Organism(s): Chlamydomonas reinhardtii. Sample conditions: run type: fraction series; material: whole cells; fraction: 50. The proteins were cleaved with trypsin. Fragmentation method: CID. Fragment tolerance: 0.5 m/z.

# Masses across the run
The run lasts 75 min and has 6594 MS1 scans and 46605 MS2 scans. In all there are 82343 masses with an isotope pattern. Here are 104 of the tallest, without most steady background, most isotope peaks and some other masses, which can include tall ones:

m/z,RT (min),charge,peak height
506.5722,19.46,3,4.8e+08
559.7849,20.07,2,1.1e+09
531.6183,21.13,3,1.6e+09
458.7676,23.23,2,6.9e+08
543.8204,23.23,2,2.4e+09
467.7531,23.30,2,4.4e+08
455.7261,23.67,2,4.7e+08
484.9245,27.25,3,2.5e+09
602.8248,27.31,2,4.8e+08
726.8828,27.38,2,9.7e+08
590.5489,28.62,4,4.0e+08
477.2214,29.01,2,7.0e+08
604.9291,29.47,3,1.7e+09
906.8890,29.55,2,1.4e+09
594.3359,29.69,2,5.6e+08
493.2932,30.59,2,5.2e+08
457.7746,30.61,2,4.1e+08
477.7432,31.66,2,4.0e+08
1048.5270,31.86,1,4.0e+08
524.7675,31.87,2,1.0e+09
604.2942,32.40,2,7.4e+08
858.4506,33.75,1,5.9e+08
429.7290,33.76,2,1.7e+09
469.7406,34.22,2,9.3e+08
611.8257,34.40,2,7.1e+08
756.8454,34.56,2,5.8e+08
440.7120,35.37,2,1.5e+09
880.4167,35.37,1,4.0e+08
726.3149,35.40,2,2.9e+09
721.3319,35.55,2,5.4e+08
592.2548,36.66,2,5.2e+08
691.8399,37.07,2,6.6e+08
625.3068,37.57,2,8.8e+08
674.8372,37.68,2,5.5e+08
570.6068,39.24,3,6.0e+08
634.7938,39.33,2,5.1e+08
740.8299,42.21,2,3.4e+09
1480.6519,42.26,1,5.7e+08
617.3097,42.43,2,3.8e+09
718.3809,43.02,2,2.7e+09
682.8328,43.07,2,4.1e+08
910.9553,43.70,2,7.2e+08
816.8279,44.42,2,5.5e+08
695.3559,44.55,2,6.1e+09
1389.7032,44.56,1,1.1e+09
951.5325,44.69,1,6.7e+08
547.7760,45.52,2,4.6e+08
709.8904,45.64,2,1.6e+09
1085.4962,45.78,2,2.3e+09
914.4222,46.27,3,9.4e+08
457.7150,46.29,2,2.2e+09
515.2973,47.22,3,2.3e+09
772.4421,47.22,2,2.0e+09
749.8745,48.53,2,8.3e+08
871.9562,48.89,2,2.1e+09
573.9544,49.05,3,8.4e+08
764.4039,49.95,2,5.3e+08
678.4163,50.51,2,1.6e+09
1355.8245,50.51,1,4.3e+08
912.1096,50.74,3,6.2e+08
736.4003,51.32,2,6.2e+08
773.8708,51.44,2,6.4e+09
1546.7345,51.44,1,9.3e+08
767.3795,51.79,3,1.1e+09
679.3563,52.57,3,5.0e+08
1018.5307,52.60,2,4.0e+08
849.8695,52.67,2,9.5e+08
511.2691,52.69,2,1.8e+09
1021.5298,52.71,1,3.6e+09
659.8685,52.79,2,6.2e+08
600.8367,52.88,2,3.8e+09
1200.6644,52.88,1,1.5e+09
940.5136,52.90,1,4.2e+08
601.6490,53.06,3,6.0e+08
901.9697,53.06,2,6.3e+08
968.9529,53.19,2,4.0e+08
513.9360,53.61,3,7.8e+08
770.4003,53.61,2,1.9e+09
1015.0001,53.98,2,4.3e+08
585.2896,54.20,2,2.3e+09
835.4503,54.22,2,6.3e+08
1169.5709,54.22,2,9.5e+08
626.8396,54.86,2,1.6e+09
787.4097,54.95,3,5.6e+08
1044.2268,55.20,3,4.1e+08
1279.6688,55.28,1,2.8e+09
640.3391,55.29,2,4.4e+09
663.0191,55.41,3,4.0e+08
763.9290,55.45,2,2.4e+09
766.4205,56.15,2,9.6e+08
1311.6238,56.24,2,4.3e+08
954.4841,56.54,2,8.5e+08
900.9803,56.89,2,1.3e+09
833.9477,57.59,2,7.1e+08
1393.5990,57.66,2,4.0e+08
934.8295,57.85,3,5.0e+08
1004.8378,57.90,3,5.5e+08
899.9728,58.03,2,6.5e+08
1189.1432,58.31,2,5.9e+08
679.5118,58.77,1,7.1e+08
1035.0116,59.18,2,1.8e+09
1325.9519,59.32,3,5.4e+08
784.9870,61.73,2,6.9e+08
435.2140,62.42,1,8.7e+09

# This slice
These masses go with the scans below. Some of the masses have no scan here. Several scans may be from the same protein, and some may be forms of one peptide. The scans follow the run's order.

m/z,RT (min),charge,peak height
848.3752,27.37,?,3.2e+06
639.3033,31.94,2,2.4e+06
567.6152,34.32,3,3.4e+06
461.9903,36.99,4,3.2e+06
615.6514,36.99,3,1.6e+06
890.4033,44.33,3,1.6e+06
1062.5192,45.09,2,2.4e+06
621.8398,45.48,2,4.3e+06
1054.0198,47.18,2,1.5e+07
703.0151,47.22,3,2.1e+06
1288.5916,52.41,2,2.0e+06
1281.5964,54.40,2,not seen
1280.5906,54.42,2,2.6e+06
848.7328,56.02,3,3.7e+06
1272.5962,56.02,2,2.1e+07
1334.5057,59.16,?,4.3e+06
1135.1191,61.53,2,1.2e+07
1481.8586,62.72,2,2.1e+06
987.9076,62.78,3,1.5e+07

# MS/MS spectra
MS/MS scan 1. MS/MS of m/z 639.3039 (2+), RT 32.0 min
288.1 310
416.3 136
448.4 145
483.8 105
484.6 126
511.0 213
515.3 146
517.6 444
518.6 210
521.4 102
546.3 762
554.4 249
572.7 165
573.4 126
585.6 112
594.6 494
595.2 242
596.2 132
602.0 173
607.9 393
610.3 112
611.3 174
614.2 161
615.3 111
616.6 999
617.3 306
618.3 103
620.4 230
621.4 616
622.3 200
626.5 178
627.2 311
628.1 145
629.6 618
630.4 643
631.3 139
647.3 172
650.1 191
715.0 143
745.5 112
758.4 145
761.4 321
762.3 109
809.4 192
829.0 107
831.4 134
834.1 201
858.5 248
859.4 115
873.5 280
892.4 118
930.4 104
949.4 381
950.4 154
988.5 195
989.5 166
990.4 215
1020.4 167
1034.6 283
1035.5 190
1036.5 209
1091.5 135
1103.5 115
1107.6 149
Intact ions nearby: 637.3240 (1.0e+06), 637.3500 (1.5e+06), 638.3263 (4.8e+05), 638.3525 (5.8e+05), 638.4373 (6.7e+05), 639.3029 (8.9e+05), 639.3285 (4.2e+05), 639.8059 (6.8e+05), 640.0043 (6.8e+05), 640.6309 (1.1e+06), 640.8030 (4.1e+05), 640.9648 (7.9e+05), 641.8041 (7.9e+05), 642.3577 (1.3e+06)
Assignments: y_2 (288.1) | y_5 (647.3) | y_6 (761.4) | y_7 (892.4) | y_8 (949.4) | y_9 (1020.4) | y_9(2+) (511.0) | y_10 (1091.5) | y_10(2+) (546.3) | b_10 (990.4) | b_11 (1103.5) | b_7-NH3 (614.2) | parent-H2O(2+) (630.4) | y_6+i (762.3) | y_8+i (950.4)
Peptide call: SVAAGMNPM(ox)DLR
Certainty: low, 50%
Close rivals: SVAAGM(ox)NPMDLR (low, 50%)
Source protein: Mitochondrial chaperonin 60 (cpn60C, I2FKQ9)

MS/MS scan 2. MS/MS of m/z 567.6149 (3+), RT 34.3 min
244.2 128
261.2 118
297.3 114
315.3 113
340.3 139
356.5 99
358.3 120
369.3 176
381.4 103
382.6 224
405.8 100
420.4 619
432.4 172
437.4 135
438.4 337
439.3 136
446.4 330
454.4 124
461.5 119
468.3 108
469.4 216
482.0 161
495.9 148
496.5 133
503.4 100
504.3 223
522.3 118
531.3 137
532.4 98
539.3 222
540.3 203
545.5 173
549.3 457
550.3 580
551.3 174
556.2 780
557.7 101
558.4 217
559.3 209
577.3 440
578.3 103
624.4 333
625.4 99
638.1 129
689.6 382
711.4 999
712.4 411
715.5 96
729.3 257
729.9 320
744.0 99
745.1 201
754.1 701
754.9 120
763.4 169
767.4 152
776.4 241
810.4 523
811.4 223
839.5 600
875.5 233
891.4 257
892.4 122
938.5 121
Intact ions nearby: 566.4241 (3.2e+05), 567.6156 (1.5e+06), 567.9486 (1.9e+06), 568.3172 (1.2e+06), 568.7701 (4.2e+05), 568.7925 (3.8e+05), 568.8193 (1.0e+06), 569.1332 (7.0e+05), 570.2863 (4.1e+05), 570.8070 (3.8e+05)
Assignments: y_2 (244.2) | y_3 (381.4) | y_4 (438.4) | y_5 (624.4) | y_6 (711.4) | y_7 (810.4) | y_7(2+) (405.8) | y_8 (938.5) | y_12(2+) (689.6) | y_13(2+) (754.1) | b_6 (577.3) | b_7 (763.4) | b_8 (891.4) | b_8(2+) (446.4) | b_9(2+) (495.9) | b_10(2+) (539.3) | y_4+i (439.3) | b_6+i (578.3) | y_5+i (625.4) | y_6+i (712.4) | y_7+i (811.4) | b_8+i (892.4)
Peptide call: GHEGPVWQVSWGHPK
Certainty: high, 99%
Close rivals: none found
Source protein: Uncharacterized protein (CHLRE_17g715750v5, A8JD99)

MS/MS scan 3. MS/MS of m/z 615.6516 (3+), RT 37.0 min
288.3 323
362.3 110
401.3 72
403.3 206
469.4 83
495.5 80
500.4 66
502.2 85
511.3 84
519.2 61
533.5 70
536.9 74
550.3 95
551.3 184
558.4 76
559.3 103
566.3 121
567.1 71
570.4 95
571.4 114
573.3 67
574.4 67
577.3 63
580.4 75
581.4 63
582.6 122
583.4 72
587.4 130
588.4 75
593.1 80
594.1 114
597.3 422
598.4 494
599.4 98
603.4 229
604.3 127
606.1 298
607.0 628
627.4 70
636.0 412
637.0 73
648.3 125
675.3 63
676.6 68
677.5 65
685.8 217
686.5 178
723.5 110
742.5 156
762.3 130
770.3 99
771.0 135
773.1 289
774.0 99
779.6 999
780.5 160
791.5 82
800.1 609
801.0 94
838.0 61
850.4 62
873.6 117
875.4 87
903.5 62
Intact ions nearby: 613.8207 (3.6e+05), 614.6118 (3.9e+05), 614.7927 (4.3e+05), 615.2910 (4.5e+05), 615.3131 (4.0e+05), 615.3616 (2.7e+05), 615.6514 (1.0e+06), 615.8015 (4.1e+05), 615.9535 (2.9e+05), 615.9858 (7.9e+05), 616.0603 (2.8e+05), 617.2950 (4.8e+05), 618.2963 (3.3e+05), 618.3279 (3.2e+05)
Assignments: y_2 (288.3) | y_3 (403.3) | y_5 (587.4) | y_9(2+) (550.3) | y_13(2+) (742.5) | y_13(3+) (495.5) | y_14(2+) (800.1) | y_15(2+) (873.6) | b_3 (362.3) | b_5 (574.4) | b_14(2+) (779.6) | y_5-NH3 (570.4)
Peptide call: VFDIVGDHHTHLADLR
Certainty: high, 99%
Close rivals: none found
Source protein: Uncharacterized protein (CHLRE_17g715750v5, A8JD99)

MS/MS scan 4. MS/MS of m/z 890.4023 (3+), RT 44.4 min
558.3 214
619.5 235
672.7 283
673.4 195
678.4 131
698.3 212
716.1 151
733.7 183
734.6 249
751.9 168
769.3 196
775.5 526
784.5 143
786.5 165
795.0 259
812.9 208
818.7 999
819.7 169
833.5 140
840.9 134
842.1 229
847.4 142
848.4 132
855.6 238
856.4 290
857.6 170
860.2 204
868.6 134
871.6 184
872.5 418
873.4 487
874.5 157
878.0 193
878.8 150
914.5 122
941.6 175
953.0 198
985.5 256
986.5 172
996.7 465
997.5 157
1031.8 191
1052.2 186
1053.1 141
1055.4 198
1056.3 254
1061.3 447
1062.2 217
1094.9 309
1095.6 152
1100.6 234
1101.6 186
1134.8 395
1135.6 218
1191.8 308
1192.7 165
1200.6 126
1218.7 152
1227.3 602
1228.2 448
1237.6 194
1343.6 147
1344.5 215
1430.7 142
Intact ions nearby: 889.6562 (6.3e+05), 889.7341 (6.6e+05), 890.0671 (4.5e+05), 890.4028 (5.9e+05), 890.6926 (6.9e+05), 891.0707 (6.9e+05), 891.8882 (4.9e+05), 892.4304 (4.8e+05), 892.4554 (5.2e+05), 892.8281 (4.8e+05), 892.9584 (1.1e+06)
Assignments: y_4 (558.3) | y_5 (673.4) | y_6 (786.5) | y_7 (914.5) | y_8 (985.5) | y_9 (1100.6) | y_10 (1237.6) | y_10(2+) (619.5) | y_12(2+) (734.6) | y_16(2+) (953.0) | y_17(2+) (996.7) | y_18(2+) (1061.3) | y_19(2+) (1134.8) | y_20(2+) (1191.8) | y_20(3+) (795.0) | y_21(2+) (1227.3) | y_21(3+) (818.7) | b_11 (1200.6) | b_13 (1430.7) | b_13(2+) (716.1) | b_14(2+) (784.5) | b_15(2+) (842.1) | b_17(2+) (941.6) | b_19(2+) (1055.4) | b_14-H2O(2+) (775.5) | b_16-H2O(2+) (868.6) | y_8+i (986.5) | y_9+i (1101.6)
Peptide call: TLANFESGHQDMVHDAQLDYYGR at M+2
Certainty: high, 99%
Close rivals: none found
Source protein: Uncharacterized protein (CHLRE_17g715750v5, A8JD99)

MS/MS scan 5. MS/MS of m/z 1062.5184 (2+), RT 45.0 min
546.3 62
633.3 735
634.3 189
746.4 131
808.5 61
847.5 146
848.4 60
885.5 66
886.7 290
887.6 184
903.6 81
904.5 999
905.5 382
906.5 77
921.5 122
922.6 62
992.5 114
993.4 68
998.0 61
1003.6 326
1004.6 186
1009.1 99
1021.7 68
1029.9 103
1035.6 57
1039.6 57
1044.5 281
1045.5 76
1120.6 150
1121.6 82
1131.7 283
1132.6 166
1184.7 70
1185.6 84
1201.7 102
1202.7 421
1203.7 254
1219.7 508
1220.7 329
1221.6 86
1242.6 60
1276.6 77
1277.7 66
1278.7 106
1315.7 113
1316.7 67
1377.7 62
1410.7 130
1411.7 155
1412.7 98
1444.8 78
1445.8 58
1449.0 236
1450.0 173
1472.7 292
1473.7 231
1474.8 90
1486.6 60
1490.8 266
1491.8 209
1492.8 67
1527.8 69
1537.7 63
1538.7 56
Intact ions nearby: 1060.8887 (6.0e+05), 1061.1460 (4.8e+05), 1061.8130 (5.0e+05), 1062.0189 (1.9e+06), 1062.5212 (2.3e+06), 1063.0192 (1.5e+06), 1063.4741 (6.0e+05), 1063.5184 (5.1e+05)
Assignments: y_5 (546.3) | y_6 (633.3) | y_7 (746.4) | y_8 (847.5) | y_9 (904.5) | y_10 (1003.6) | y_11 (1131.7) | y_12 (1202.7) | y_13 (1315.7) | y_14 (1444.8) | b_7 (808.5) | b_8 (921.5) | b_9 (992.5) | b_10 (1120.6) | b_11 (1219.7) | b_12 (1276.6) | b_13 (1377.7) | b_14 (1490.8) | y_12-H2O (1184.7) | y_12-NH3 (1185.6) | b_11-H2O (1201.7) | b_14-H2O (1472.7) | y_6+i (634.3) | y_8+i (848.4) | y_9+i (905.5) | b_8+i (922.6) | b_9+i (993.4) | y_10+i (1004.6) | b_10+i (1121.6) | y_11+i (1132.6) | y_12+i (1203.7) | b_11+i (1220.7) | b_12+i (1277.7) | y_13+i (1316.7) | y_14+i (1445.8) | b_14+i (1491.8)
Peptide call: M(ox)ISTTEEIAQVGTISANGER at M+1
Certainty: high, 99%
Close rivals: none found
Source protein: Mitochondrial chaperonin 60 (cpn60C, I2FKQ9)

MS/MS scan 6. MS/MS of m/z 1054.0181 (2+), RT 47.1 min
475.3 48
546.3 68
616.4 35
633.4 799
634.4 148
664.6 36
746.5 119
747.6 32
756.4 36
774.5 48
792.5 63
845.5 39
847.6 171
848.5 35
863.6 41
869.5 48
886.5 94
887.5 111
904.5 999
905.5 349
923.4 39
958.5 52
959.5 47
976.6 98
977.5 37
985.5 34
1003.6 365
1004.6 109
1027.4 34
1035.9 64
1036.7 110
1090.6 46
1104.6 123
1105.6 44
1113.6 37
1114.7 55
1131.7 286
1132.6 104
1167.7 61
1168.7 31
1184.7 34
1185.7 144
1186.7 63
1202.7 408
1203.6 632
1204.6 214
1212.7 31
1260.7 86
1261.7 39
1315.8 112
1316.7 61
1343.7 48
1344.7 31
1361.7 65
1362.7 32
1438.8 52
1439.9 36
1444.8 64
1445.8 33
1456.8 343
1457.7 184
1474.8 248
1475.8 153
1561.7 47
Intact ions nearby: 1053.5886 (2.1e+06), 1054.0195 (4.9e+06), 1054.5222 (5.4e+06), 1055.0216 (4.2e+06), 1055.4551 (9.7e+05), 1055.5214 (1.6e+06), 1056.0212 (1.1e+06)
Assignments: y_4 (475.3) | y_5 (546.3) | y_6 (633.4) | y_7 (746.5) | y_8 (847.6) | y_9 (904.5) | y_10 (1003.6) | y_11 (1131.7) | y_12 (1202.7) | y_13 (1315.8) | y_14 (1444.8) | b_7 (792.5) | b_9 (976.6) | b_10 (1104.6) | b_11 (1203.6) | b_12 (1260.7) | b_13 (1361.7) | b_14 (1474.8) | b_15 (1561.7) | y_6-NH3 (616.4) | y_9-H2O (886.5) | y_10-H2O (985.5) | y_11-H2O (1113.6) | y_11-NH3 (1114.7) | y_12-H2O (1184.7) | b_7-H2O (774.5) | b_9-H2O (958.5) | b_13-H2O (1343.7) | b_14-H2O (1456.8) | b_8-H2O or y_9-NH3 (887.5) | b_11-H2O or y_12-NH3 (1185.7) | y_6+i (634.4) | y_7+i (747.6) | y_8+i (848.5) | b_9+i (977.5) | y_10+i (1004.6) | b_10+i (1105.6) | y_11+i (1132.6) | b_11+i (1204.6) | b_12+i (1261.7) | y_13+i (1316.7) | b_13+i (1362.7) | y_14+i (1445.8) | b_14-H2O+i (1457.7) | b_14+i (1475.8)
Peptide call: MISTTEEIAQVGTISANGER
Certainty: high, 99%
Close rivals: none found
Source protein: Mitochondrial chaperonin 60 (cpn60C, I2FKQ9)

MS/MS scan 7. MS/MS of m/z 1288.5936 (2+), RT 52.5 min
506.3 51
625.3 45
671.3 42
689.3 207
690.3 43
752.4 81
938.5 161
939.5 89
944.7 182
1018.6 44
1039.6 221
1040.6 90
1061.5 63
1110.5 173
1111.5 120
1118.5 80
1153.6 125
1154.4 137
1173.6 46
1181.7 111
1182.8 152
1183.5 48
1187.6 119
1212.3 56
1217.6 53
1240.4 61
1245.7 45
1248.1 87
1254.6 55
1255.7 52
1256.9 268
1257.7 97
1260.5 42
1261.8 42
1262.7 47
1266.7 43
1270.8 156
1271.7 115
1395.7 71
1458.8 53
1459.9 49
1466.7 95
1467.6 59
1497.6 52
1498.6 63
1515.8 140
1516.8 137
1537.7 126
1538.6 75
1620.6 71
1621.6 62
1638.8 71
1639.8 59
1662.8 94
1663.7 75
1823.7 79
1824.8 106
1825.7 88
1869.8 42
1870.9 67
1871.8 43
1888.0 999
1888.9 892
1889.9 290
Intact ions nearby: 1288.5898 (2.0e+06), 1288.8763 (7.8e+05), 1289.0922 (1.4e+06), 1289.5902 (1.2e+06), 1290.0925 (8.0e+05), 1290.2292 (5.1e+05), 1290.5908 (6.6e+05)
Assignments: y_4 (506.3) | y_6 (752.4) | y_8 (938.5) | y_9 (1039.6) | y_10 (1110.5) | y_11 (1181.7) | y_13 (1458.8) | y_14 (1515.8) | y_15 (1662.8) | y_17 (1888.0) | y_17(2+) (944.7) | y_21(2+) (1182.8) | b_6 (689.3) | b_9 (1061.5) | b_10 (1118.5) | b_12 (1395.7) | b_13 (1466.7) | b_14 (1537.7) | b_15 (1638.8) | b_17 (1824.8) | y_17-NH3 (1870.9) | y_21-H2O(2+) (1173.6) | b_6-H2O (671.3) | b_15-H2O (1620.6) | b_6+i (690.3) | y_8+i (939.5) | y_9+i (1040.6) | y_10+i (1111.5) | y_13+i (1459.9) | b_13+i (1467.6) | y_14+i (1516.8) | b_14+i (1538.6) | b_15-H2O+i (1621.6) | b_15+i (1639.8) | y_15+i (1663.7) | b_17+i (1825.7) | y_17-NH3+i (1871.8) | y_17+i (1888.9)
Peptide call: VLEM(ox)AEPQM(ox)GYNAATGEFVDMIK
Certainty: high, 99%
Close rivals: none found
Source protein: Mitochondrial chaperonin 60 (cpn60C, I2FKQ9)

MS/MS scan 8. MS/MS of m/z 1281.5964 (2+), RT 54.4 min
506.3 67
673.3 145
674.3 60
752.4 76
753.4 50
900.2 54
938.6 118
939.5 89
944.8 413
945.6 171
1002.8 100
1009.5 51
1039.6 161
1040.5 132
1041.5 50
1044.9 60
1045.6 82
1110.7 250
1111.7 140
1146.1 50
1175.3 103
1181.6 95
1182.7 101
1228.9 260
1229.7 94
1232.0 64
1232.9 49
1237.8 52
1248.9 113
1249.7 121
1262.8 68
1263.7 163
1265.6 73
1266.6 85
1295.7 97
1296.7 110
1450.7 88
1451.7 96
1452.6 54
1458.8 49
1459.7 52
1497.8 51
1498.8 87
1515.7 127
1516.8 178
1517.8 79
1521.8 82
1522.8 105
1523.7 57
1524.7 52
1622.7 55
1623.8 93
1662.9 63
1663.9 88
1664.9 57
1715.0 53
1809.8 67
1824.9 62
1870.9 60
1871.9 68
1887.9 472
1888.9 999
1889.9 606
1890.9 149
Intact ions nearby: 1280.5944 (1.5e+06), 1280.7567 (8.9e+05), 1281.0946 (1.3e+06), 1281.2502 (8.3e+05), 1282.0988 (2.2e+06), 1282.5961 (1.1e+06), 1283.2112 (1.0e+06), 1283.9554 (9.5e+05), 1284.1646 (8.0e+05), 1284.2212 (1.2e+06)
Assignments: y_4 (506.3) | y_8 (938.6) | y_9 (1039.6) | y_10 (1110.7) | y_11 (1181.6) | y_12 (1295.7) | y_13 (1458.8) | y_14 (1515.7) | y_17 (1887.9) | y_17(2+) (944.8) | b_6 (673.3) | b_9 (1045.6) | b_11 (1265.6) | b_13 (1450.7) | b_14 (1521.8) | b_15 (1622.7) | y_14-H2O (1497.8) | y_14-NH3 (1498.8) | y_17-NH3 (1870.9) | b_6+i (674.3) | y_8+i (939.5) | y_9+i (1040.5) | y_10+i (1111.7) | b_13+i (1451.7) | y_13+i (1459.7) | y_17-NH3+i (1871.9)
Peptide call: VLEMAEPQM(ox)GYNAATGEFVDMIK at M+2
Certainty: medium, 70%
Close rivals: VLEMAEPQM(ox)GYN(deam)AATGEFVDMIK at M+1 (very low, 20%); VLEMAEPQ(deam)M(ox)GYNAATGEFVDMIK at M+1 (very low, 5%)
Source protein: Mitochondrial chaperonin 60 (cpn60C, I2FKQ9)

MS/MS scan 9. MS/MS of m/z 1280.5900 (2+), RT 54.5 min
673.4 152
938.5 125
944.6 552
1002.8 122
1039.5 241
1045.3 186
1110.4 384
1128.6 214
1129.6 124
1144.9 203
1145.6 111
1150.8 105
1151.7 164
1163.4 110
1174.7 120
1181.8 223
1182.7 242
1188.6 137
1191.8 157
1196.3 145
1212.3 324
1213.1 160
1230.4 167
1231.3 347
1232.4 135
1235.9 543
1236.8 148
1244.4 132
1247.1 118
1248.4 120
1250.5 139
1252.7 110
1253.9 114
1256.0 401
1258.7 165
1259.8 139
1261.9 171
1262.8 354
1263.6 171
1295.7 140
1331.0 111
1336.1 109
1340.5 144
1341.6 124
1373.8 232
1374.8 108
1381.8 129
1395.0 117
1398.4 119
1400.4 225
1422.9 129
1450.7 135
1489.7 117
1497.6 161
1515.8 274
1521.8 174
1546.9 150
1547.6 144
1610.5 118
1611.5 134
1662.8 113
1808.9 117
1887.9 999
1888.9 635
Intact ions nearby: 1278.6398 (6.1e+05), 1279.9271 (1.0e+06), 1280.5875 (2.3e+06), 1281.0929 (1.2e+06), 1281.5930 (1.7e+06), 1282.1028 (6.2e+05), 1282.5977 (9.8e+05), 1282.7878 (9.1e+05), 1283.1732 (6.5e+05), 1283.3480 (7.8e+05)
Against scan 7, this peptide measures about 16.01 Da lighter. Recurring here: that scan's y_8, y_9, y_10, y_11, y_14, y_15, y_17 and y_17(2+). Moved by the same mass: scan 7's b_6 to 673.4, b_9 to 1045.3, b_13 to 1450.7, b_14 to 1521.8, b_17 to 1808.9.
Assignments: y_8 (938.5) | y_9 (1039.5) | y_10 (1110.4) | y_11 (1181.8) | y_12 (1295.7) | y_14 (1515.8) | y_15 (1662.8) | y_17 (1887.9) | y_17(2+) (944.6) | y_21(2+) (1174.7) | y_22(2+) (1231.3) | b_6 (673.4) | b_9 (1045.3) | b_13 (1450.7) | b_14 (1521.8) | b_17 (1808.9) | y_14-H2O (1497.6) | y_17+i (1888.9)
Peptide call: VLEMAEPQM(ox)GYNAATGEFVDMIK
Certainty: high, 99%
Close rivals: none found
Source protein: Mitochondrial chaperonin 60 (cpn60C, I2FKQ9)

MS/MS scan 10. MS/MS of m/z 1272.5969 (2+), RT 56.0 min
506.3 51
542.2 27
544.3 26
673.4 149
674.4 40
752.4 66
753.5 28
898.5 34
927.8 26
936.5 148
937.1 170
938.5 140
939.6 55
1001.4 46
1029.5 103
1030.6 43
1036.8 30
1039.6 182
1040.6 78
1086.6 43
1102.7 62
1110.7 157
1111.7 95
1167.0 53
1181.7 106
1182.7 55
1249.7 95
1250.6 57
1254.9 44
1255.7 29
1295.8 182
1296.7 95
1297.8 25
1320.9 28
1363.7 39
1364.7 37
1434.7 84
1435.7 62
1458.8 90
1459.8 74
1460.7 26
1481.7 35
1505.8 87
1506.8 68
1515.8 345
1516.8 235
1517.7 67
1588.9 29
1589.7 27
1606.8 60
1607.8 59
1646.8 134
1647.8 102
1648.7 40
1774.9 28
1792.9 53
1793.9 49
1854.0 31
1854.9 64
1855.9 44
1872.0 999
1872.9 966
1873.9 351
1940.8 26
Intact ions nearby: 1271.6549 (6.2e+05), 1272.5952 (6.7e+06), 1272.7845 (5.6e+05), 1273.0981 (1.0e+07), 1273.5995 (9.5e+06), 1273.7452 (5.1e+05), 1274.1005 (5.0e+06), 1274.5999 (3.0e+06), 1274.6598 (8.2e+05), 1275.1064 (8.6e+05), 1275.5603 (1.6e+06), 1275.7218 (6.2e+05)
Against scan 9, this peptide measures about 15.99 Da lighter. Recurring here: that scan's b_6, y_8, y_9, y_10, y_11, y_12 and y_14. Moved by the same mass: that scan's b_9 to 1029.5, b_13 to 1434.7, b_14 to 1505.8, b_17 to 1792.9, y_15 to 1646.8.
Assignments: y_4 (506.3) | y_8 (938.5) | y_9 (1039.6) | y_10 (1110.7) | y_11 (1181.7) | y_12 (1295.8) | y_13 (1458.8) | y_14 (1515.8) | y_15 (1646.8) | y_17 (1872.0) | y_17(2+) (936.5) | y_19(2+) (1036.8) | b_5 (544.3) | b_6 (673.4) | b_8 (898.5) | b_9 (1029.5) | b_10 (1086.6) | b_11 (1249.7) | b_12 (1363.7) | b_13 (1434.7) | b_14 (1505.8) | b_15 (1606.8) | b_17 (1792.9) | y_17-H2O (1854.0) | y_17-NH3 (1854.9) | b_15-H2O (1588.9) | b_6+i (674.4) | y_8+i (939.6) | b_9+i (1030.6) | y_9+i (1040.6) | y_10+i (1111.7) | y_11+i (1182.7) | b_11+i (1250.6) | y_12+i (1296.7) | b_12+i (1364.7) | b_13+i (1435.7) | y_13+i (1459.8) | b_14+i (1506.8) | y_14+i (1516.8) | b_15+i (1607.8) | y_15+i (1647.8) | b_17+i (1793.9) | y_17-NH3+i (1855.9) | y_17+i (1872.9)
Peptide call: VLEMAEPQMGYNAATGEFVDMIK
Certainty: high, 99%
Close rivals: none found
Source protein: Mitochondrial chaperonin 60 (cpn60C, I2FKQ9)

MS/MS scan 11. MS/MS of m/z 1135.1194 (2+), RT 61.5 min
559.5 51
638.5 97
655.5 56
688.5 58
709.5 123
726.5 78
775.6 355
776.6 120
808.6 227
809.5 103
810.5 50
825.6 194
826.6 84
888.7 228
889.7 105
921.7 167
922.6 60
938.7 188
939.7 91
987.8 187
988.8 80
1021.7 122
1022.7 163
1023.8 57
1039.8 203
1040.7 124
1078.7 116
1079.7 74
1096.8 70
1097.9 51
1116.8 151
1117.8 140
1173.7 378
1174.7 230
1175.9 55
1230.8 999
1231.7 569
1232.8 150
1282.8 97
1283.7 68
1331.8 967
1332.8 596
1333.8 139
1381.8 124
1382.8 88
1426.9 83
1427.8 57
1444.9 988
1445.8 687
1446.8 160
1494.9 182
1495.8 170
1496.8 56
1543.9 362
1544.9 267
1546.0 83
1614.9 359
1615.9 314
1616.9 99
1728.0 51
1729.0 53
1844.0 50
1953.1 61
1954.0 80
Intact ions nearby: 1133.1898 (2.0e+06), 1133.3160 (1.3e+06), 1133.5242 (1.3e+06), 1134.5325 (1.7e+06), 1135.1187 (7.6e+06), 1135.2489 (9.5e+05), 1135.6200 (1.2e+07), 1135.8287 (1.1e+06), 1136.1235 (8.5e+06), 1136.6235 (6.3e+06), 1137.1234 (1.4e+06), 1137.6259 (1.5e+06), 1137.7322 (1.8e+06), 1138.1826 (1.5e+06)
Assignments: y_5 (559.5) | y_6 (688.5) | y_7 (775.6) | y_8 (888.7) | y_9 (987.8) | y_10 (1116.8) | y_11 (1173.7) | y_12 (1230.8) | y_13 (1331.8) | y_14 (1444.9) | y_15 (1543.9) | y_16 (1614.9) | y_17 (1728.0) | b_6 (655.5) | b_7 (726.5) | b_8 (825.6) | b_9 (938.7) | b_10 (1039.8) | b_11 (1096.8) | b_13 (1282.8) | b_14 (1381.8) | b_15 (1494.9) | b_19 (1953.1) | y_14-H2O (1426.9) | b_6-NH3 (638.5) | b_7-NH3 (709.5) | b_8-NH3 (808.6) | b_9-NH3 (921.7) | b_10-H2O (1021.7) | b_10-NH3 (1022.7) | b_11-H2O (1078.7) | y_7+i (776.6) | b_8-NH3+i (809.5) | b_8+i (826.6) | y_8+i (889.7) | b_9-NH3+i (922.6) | b_9+i (939.7) | y_9+i (988.8) | b_10-NH3+i (1023.8) | b_10+i (1040.7) | b_11+i (1097.9) | y_11+i (1174.7) | y_12+i (1231.7) | b_13+i (1283.7) | y_13+i (1332.8) | b_14+i (1382.8) | y_14+i (1445.8) | b_15+i (1495.8) | y_15+i (1544.9) | y_16+i (1615.9) | y_17+i (1729.0)
Peptide call: ANLQDIAVLTGGEVISEELGLK
Certainty: high, 99%
Close rivals: none found
Source protein: Mitochondrial chaperonin 60 (cpn60C, I2FKQ9)

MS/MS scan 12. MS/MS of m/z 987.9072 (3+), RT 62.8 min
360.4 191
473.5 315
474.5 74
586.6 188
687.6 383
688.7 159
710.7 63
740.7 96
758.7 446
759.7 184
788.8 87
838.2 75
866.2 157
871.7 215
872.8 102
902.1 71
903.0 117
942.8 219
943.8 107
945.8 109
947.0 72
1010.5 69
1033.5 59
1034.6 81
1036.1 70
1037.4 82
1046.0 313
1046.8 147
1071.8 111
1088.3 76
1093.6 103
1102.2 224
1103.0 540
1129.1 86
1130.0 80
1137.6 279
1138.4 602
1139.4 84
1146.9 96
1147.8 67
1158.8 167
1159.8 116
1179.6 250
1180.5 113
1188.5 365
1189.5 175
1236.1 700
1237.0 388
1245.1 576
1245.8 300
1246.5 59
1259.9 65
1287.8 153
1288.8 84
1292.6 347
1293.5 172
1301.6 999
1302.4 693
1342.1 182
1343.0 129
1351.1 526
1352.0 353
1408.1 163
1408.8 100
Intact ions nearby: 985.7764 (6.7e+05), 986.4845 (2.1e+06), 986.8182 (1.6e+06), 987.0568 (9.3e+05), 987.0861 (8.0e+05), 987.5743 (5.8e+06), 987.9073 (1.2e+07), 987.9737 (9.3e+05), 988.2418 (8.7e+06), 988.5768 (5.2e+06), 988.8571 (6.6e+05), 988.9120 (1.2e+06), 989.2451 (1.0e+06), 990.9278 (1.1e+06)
Assignments: y_3 (360.4) | y_4 (473.5) | y_5 (586.6) | y_6 (687.6) | y_7 (758.7) | y_8 (871.7) | y_9 (942.8) | y_10 (1071.8) | y_11 (1158.8) | y_12 (1287.8) | b_6 (710.7) | b_10 (1146.9) | b_11 (1259.9) | b_16(2+) (902.1) | b_17(2+) (945.8) | b_18(2+) (1010.5) | b_19(2+) (1046.0) | b_20(2+) (1102.2) | b_21(2+) (1137.6) | b_22(2+) (1188.5) | b_23(2+) (1245.1) | b_24(2+) (1301.6) | b_25(2+) (1351.1) | b_26(2+) (1408.1) | y_7-H2O (740.7) | b_22-H2O(2+) (1179.6) | b_23-H2O(2+) (1236.1) | b_24-H2O(2+) (1292.6) | b_25-H2O(2+) (1342.1) | y_4+i (474.5) | y_6+i (688.7) | y_7+i (759.7) | y_8+i (872.8) | y_9+i (943.8) | b_10+i (1147.8) | y_11+i (1159.8) | y_12+i (1288.8)
Peptide call: VVQVQRPLLIIAEDVESEALATLIVNK at M+1
Certainty: fairly high, 95%
Close rivals: none found
Source protein: Mitochondrial chaperonin 60 (cpn60C, I2FKQ9)

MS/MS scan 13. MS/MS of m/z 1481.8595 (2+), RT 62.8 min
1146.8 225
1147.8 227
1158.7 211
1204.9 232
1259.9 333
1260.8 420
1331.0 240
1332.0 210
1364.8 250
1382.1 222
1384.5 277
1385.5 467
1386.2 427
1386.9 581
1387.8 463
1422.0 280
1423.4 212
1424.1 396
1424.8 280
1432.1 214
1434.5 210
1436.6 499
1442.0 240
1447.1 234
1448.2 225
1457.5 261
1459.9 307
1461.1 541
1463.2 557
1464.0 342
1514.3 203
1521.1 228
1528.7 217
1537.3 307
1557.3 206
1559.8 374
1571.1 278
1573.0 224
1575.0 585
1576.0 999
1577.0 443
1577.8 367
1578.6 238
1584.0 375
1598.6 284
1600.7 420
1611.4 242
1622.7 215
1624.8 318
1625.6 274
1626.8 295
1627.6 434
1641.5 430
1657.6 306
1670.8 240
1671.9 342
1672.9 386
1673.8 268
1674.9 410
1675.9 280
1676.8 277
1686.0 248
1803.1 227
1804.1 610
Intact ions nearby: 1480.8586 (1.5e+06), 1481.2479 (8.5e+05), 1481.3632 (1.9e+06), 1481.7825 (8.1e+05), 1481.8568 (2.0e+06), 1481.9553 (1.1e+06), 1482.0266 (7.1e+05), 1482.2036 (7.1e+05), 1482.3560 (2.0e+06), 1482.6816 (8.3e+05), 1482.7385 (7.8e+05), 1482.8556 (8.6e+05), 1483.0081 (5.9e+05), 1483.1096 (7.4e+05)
Assignments: y_11 (1158.7) | y_13 (1386.9) | y_25(2+) (1382.1) | b_10 (1146.8) | b_11 (1259.9) | b_12 (1331.0) | b_13 (1459.9) | b_14 (1575.0) | b_16 (1803.1) | b_13-H2O (1442.0) | b_12+i (1332.0) | y_13+i (1387.8)
Peptide call: VVQVQRPLLIIAEDVESEALATLIVNK at M+2
Certainty: medium, 80%
Close rivals: none found
Source protein: Mitochondrial chaperonin 60 (cpn60C, I2FKQ9), if the peptide is right

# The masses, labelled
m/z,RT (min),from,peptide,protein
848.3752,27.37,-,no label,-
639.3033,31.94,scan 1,SVAAGMNPM(ox)DLR (site uncertain),cpn60C
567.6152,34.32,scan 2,GHEGPVWQVSWGHPK,Uncharacterized protein (A8JD99)
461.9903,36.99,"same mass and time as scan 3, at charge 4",VFDIVGDHHTHLADLR,Uncharacterized protein (A8JD99)
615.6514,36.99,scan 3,VFDIVGDHHTHLADLR,Uncharacterized protein (A8JD99)
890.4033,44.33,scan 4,TLANFESGHQDMVHDAQLDYYGR at M+2,Uncharacterized protein (A8JD99)
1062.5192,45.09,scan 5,M(ox)ISTTEEIAQVGTISANGER at M+1,cpn60C
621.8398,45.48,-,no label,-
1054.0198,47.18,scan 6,MISTTEEIAQVGTISANGER,cpn60C
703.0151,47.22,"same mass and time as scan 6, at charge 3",MISTTEEIAQVGTISANGER,cpn60C
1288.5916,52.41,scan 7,VLEM(ox)AEPQM(ox)GYNAATGEFVDMIK,cpn60C
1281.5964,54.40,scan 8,VLEMAEPQM(ox)GYNAATGEFVDMIK at M+2 (uncertain),cpn60C
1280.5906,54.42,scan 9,VLEMAEPQM(ox)GYNAATGEFVDMIK,cpn60C
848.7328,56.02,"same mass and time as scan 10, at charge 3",VLEMAEPQMGYNAATGEFVDMIK,cpn60C
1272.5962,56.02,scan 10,VLEMAEPQMGYNAATGEFVDMIK,cpn60C
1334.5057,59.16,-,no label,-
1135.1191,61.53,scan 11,ANLQDIAVLTGGEVISEELGLK,cpn60C
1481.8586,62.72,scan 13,VVQVQRPLLIIAEDVESEALATLIVNK at M+2 (uncertain),"cpn60C, if the peptide is right"
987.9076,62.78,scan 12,VVQVQRPLLIIAEDVESEALATLIVNK at M+1,cpn60C

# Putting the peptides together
- Scans 1, 5, 6, 7, 8, 9, 10, 11 and 12: 5 peptides of Mitochondrial chaperonin 60 (cpn60C, I2FKQ9). These scans cover residues 133-144, 164-183, 267-293, 314-335 and 498-520 of its 571 residues. Scan 13 may belong here too.
- Scans 2, 3 and 4: 3 peptides of Uncharacterized protein (CHLRE_17g715750v5, A8JD99). These scans cover residues 2-24 and 37-67 of its 299 residues.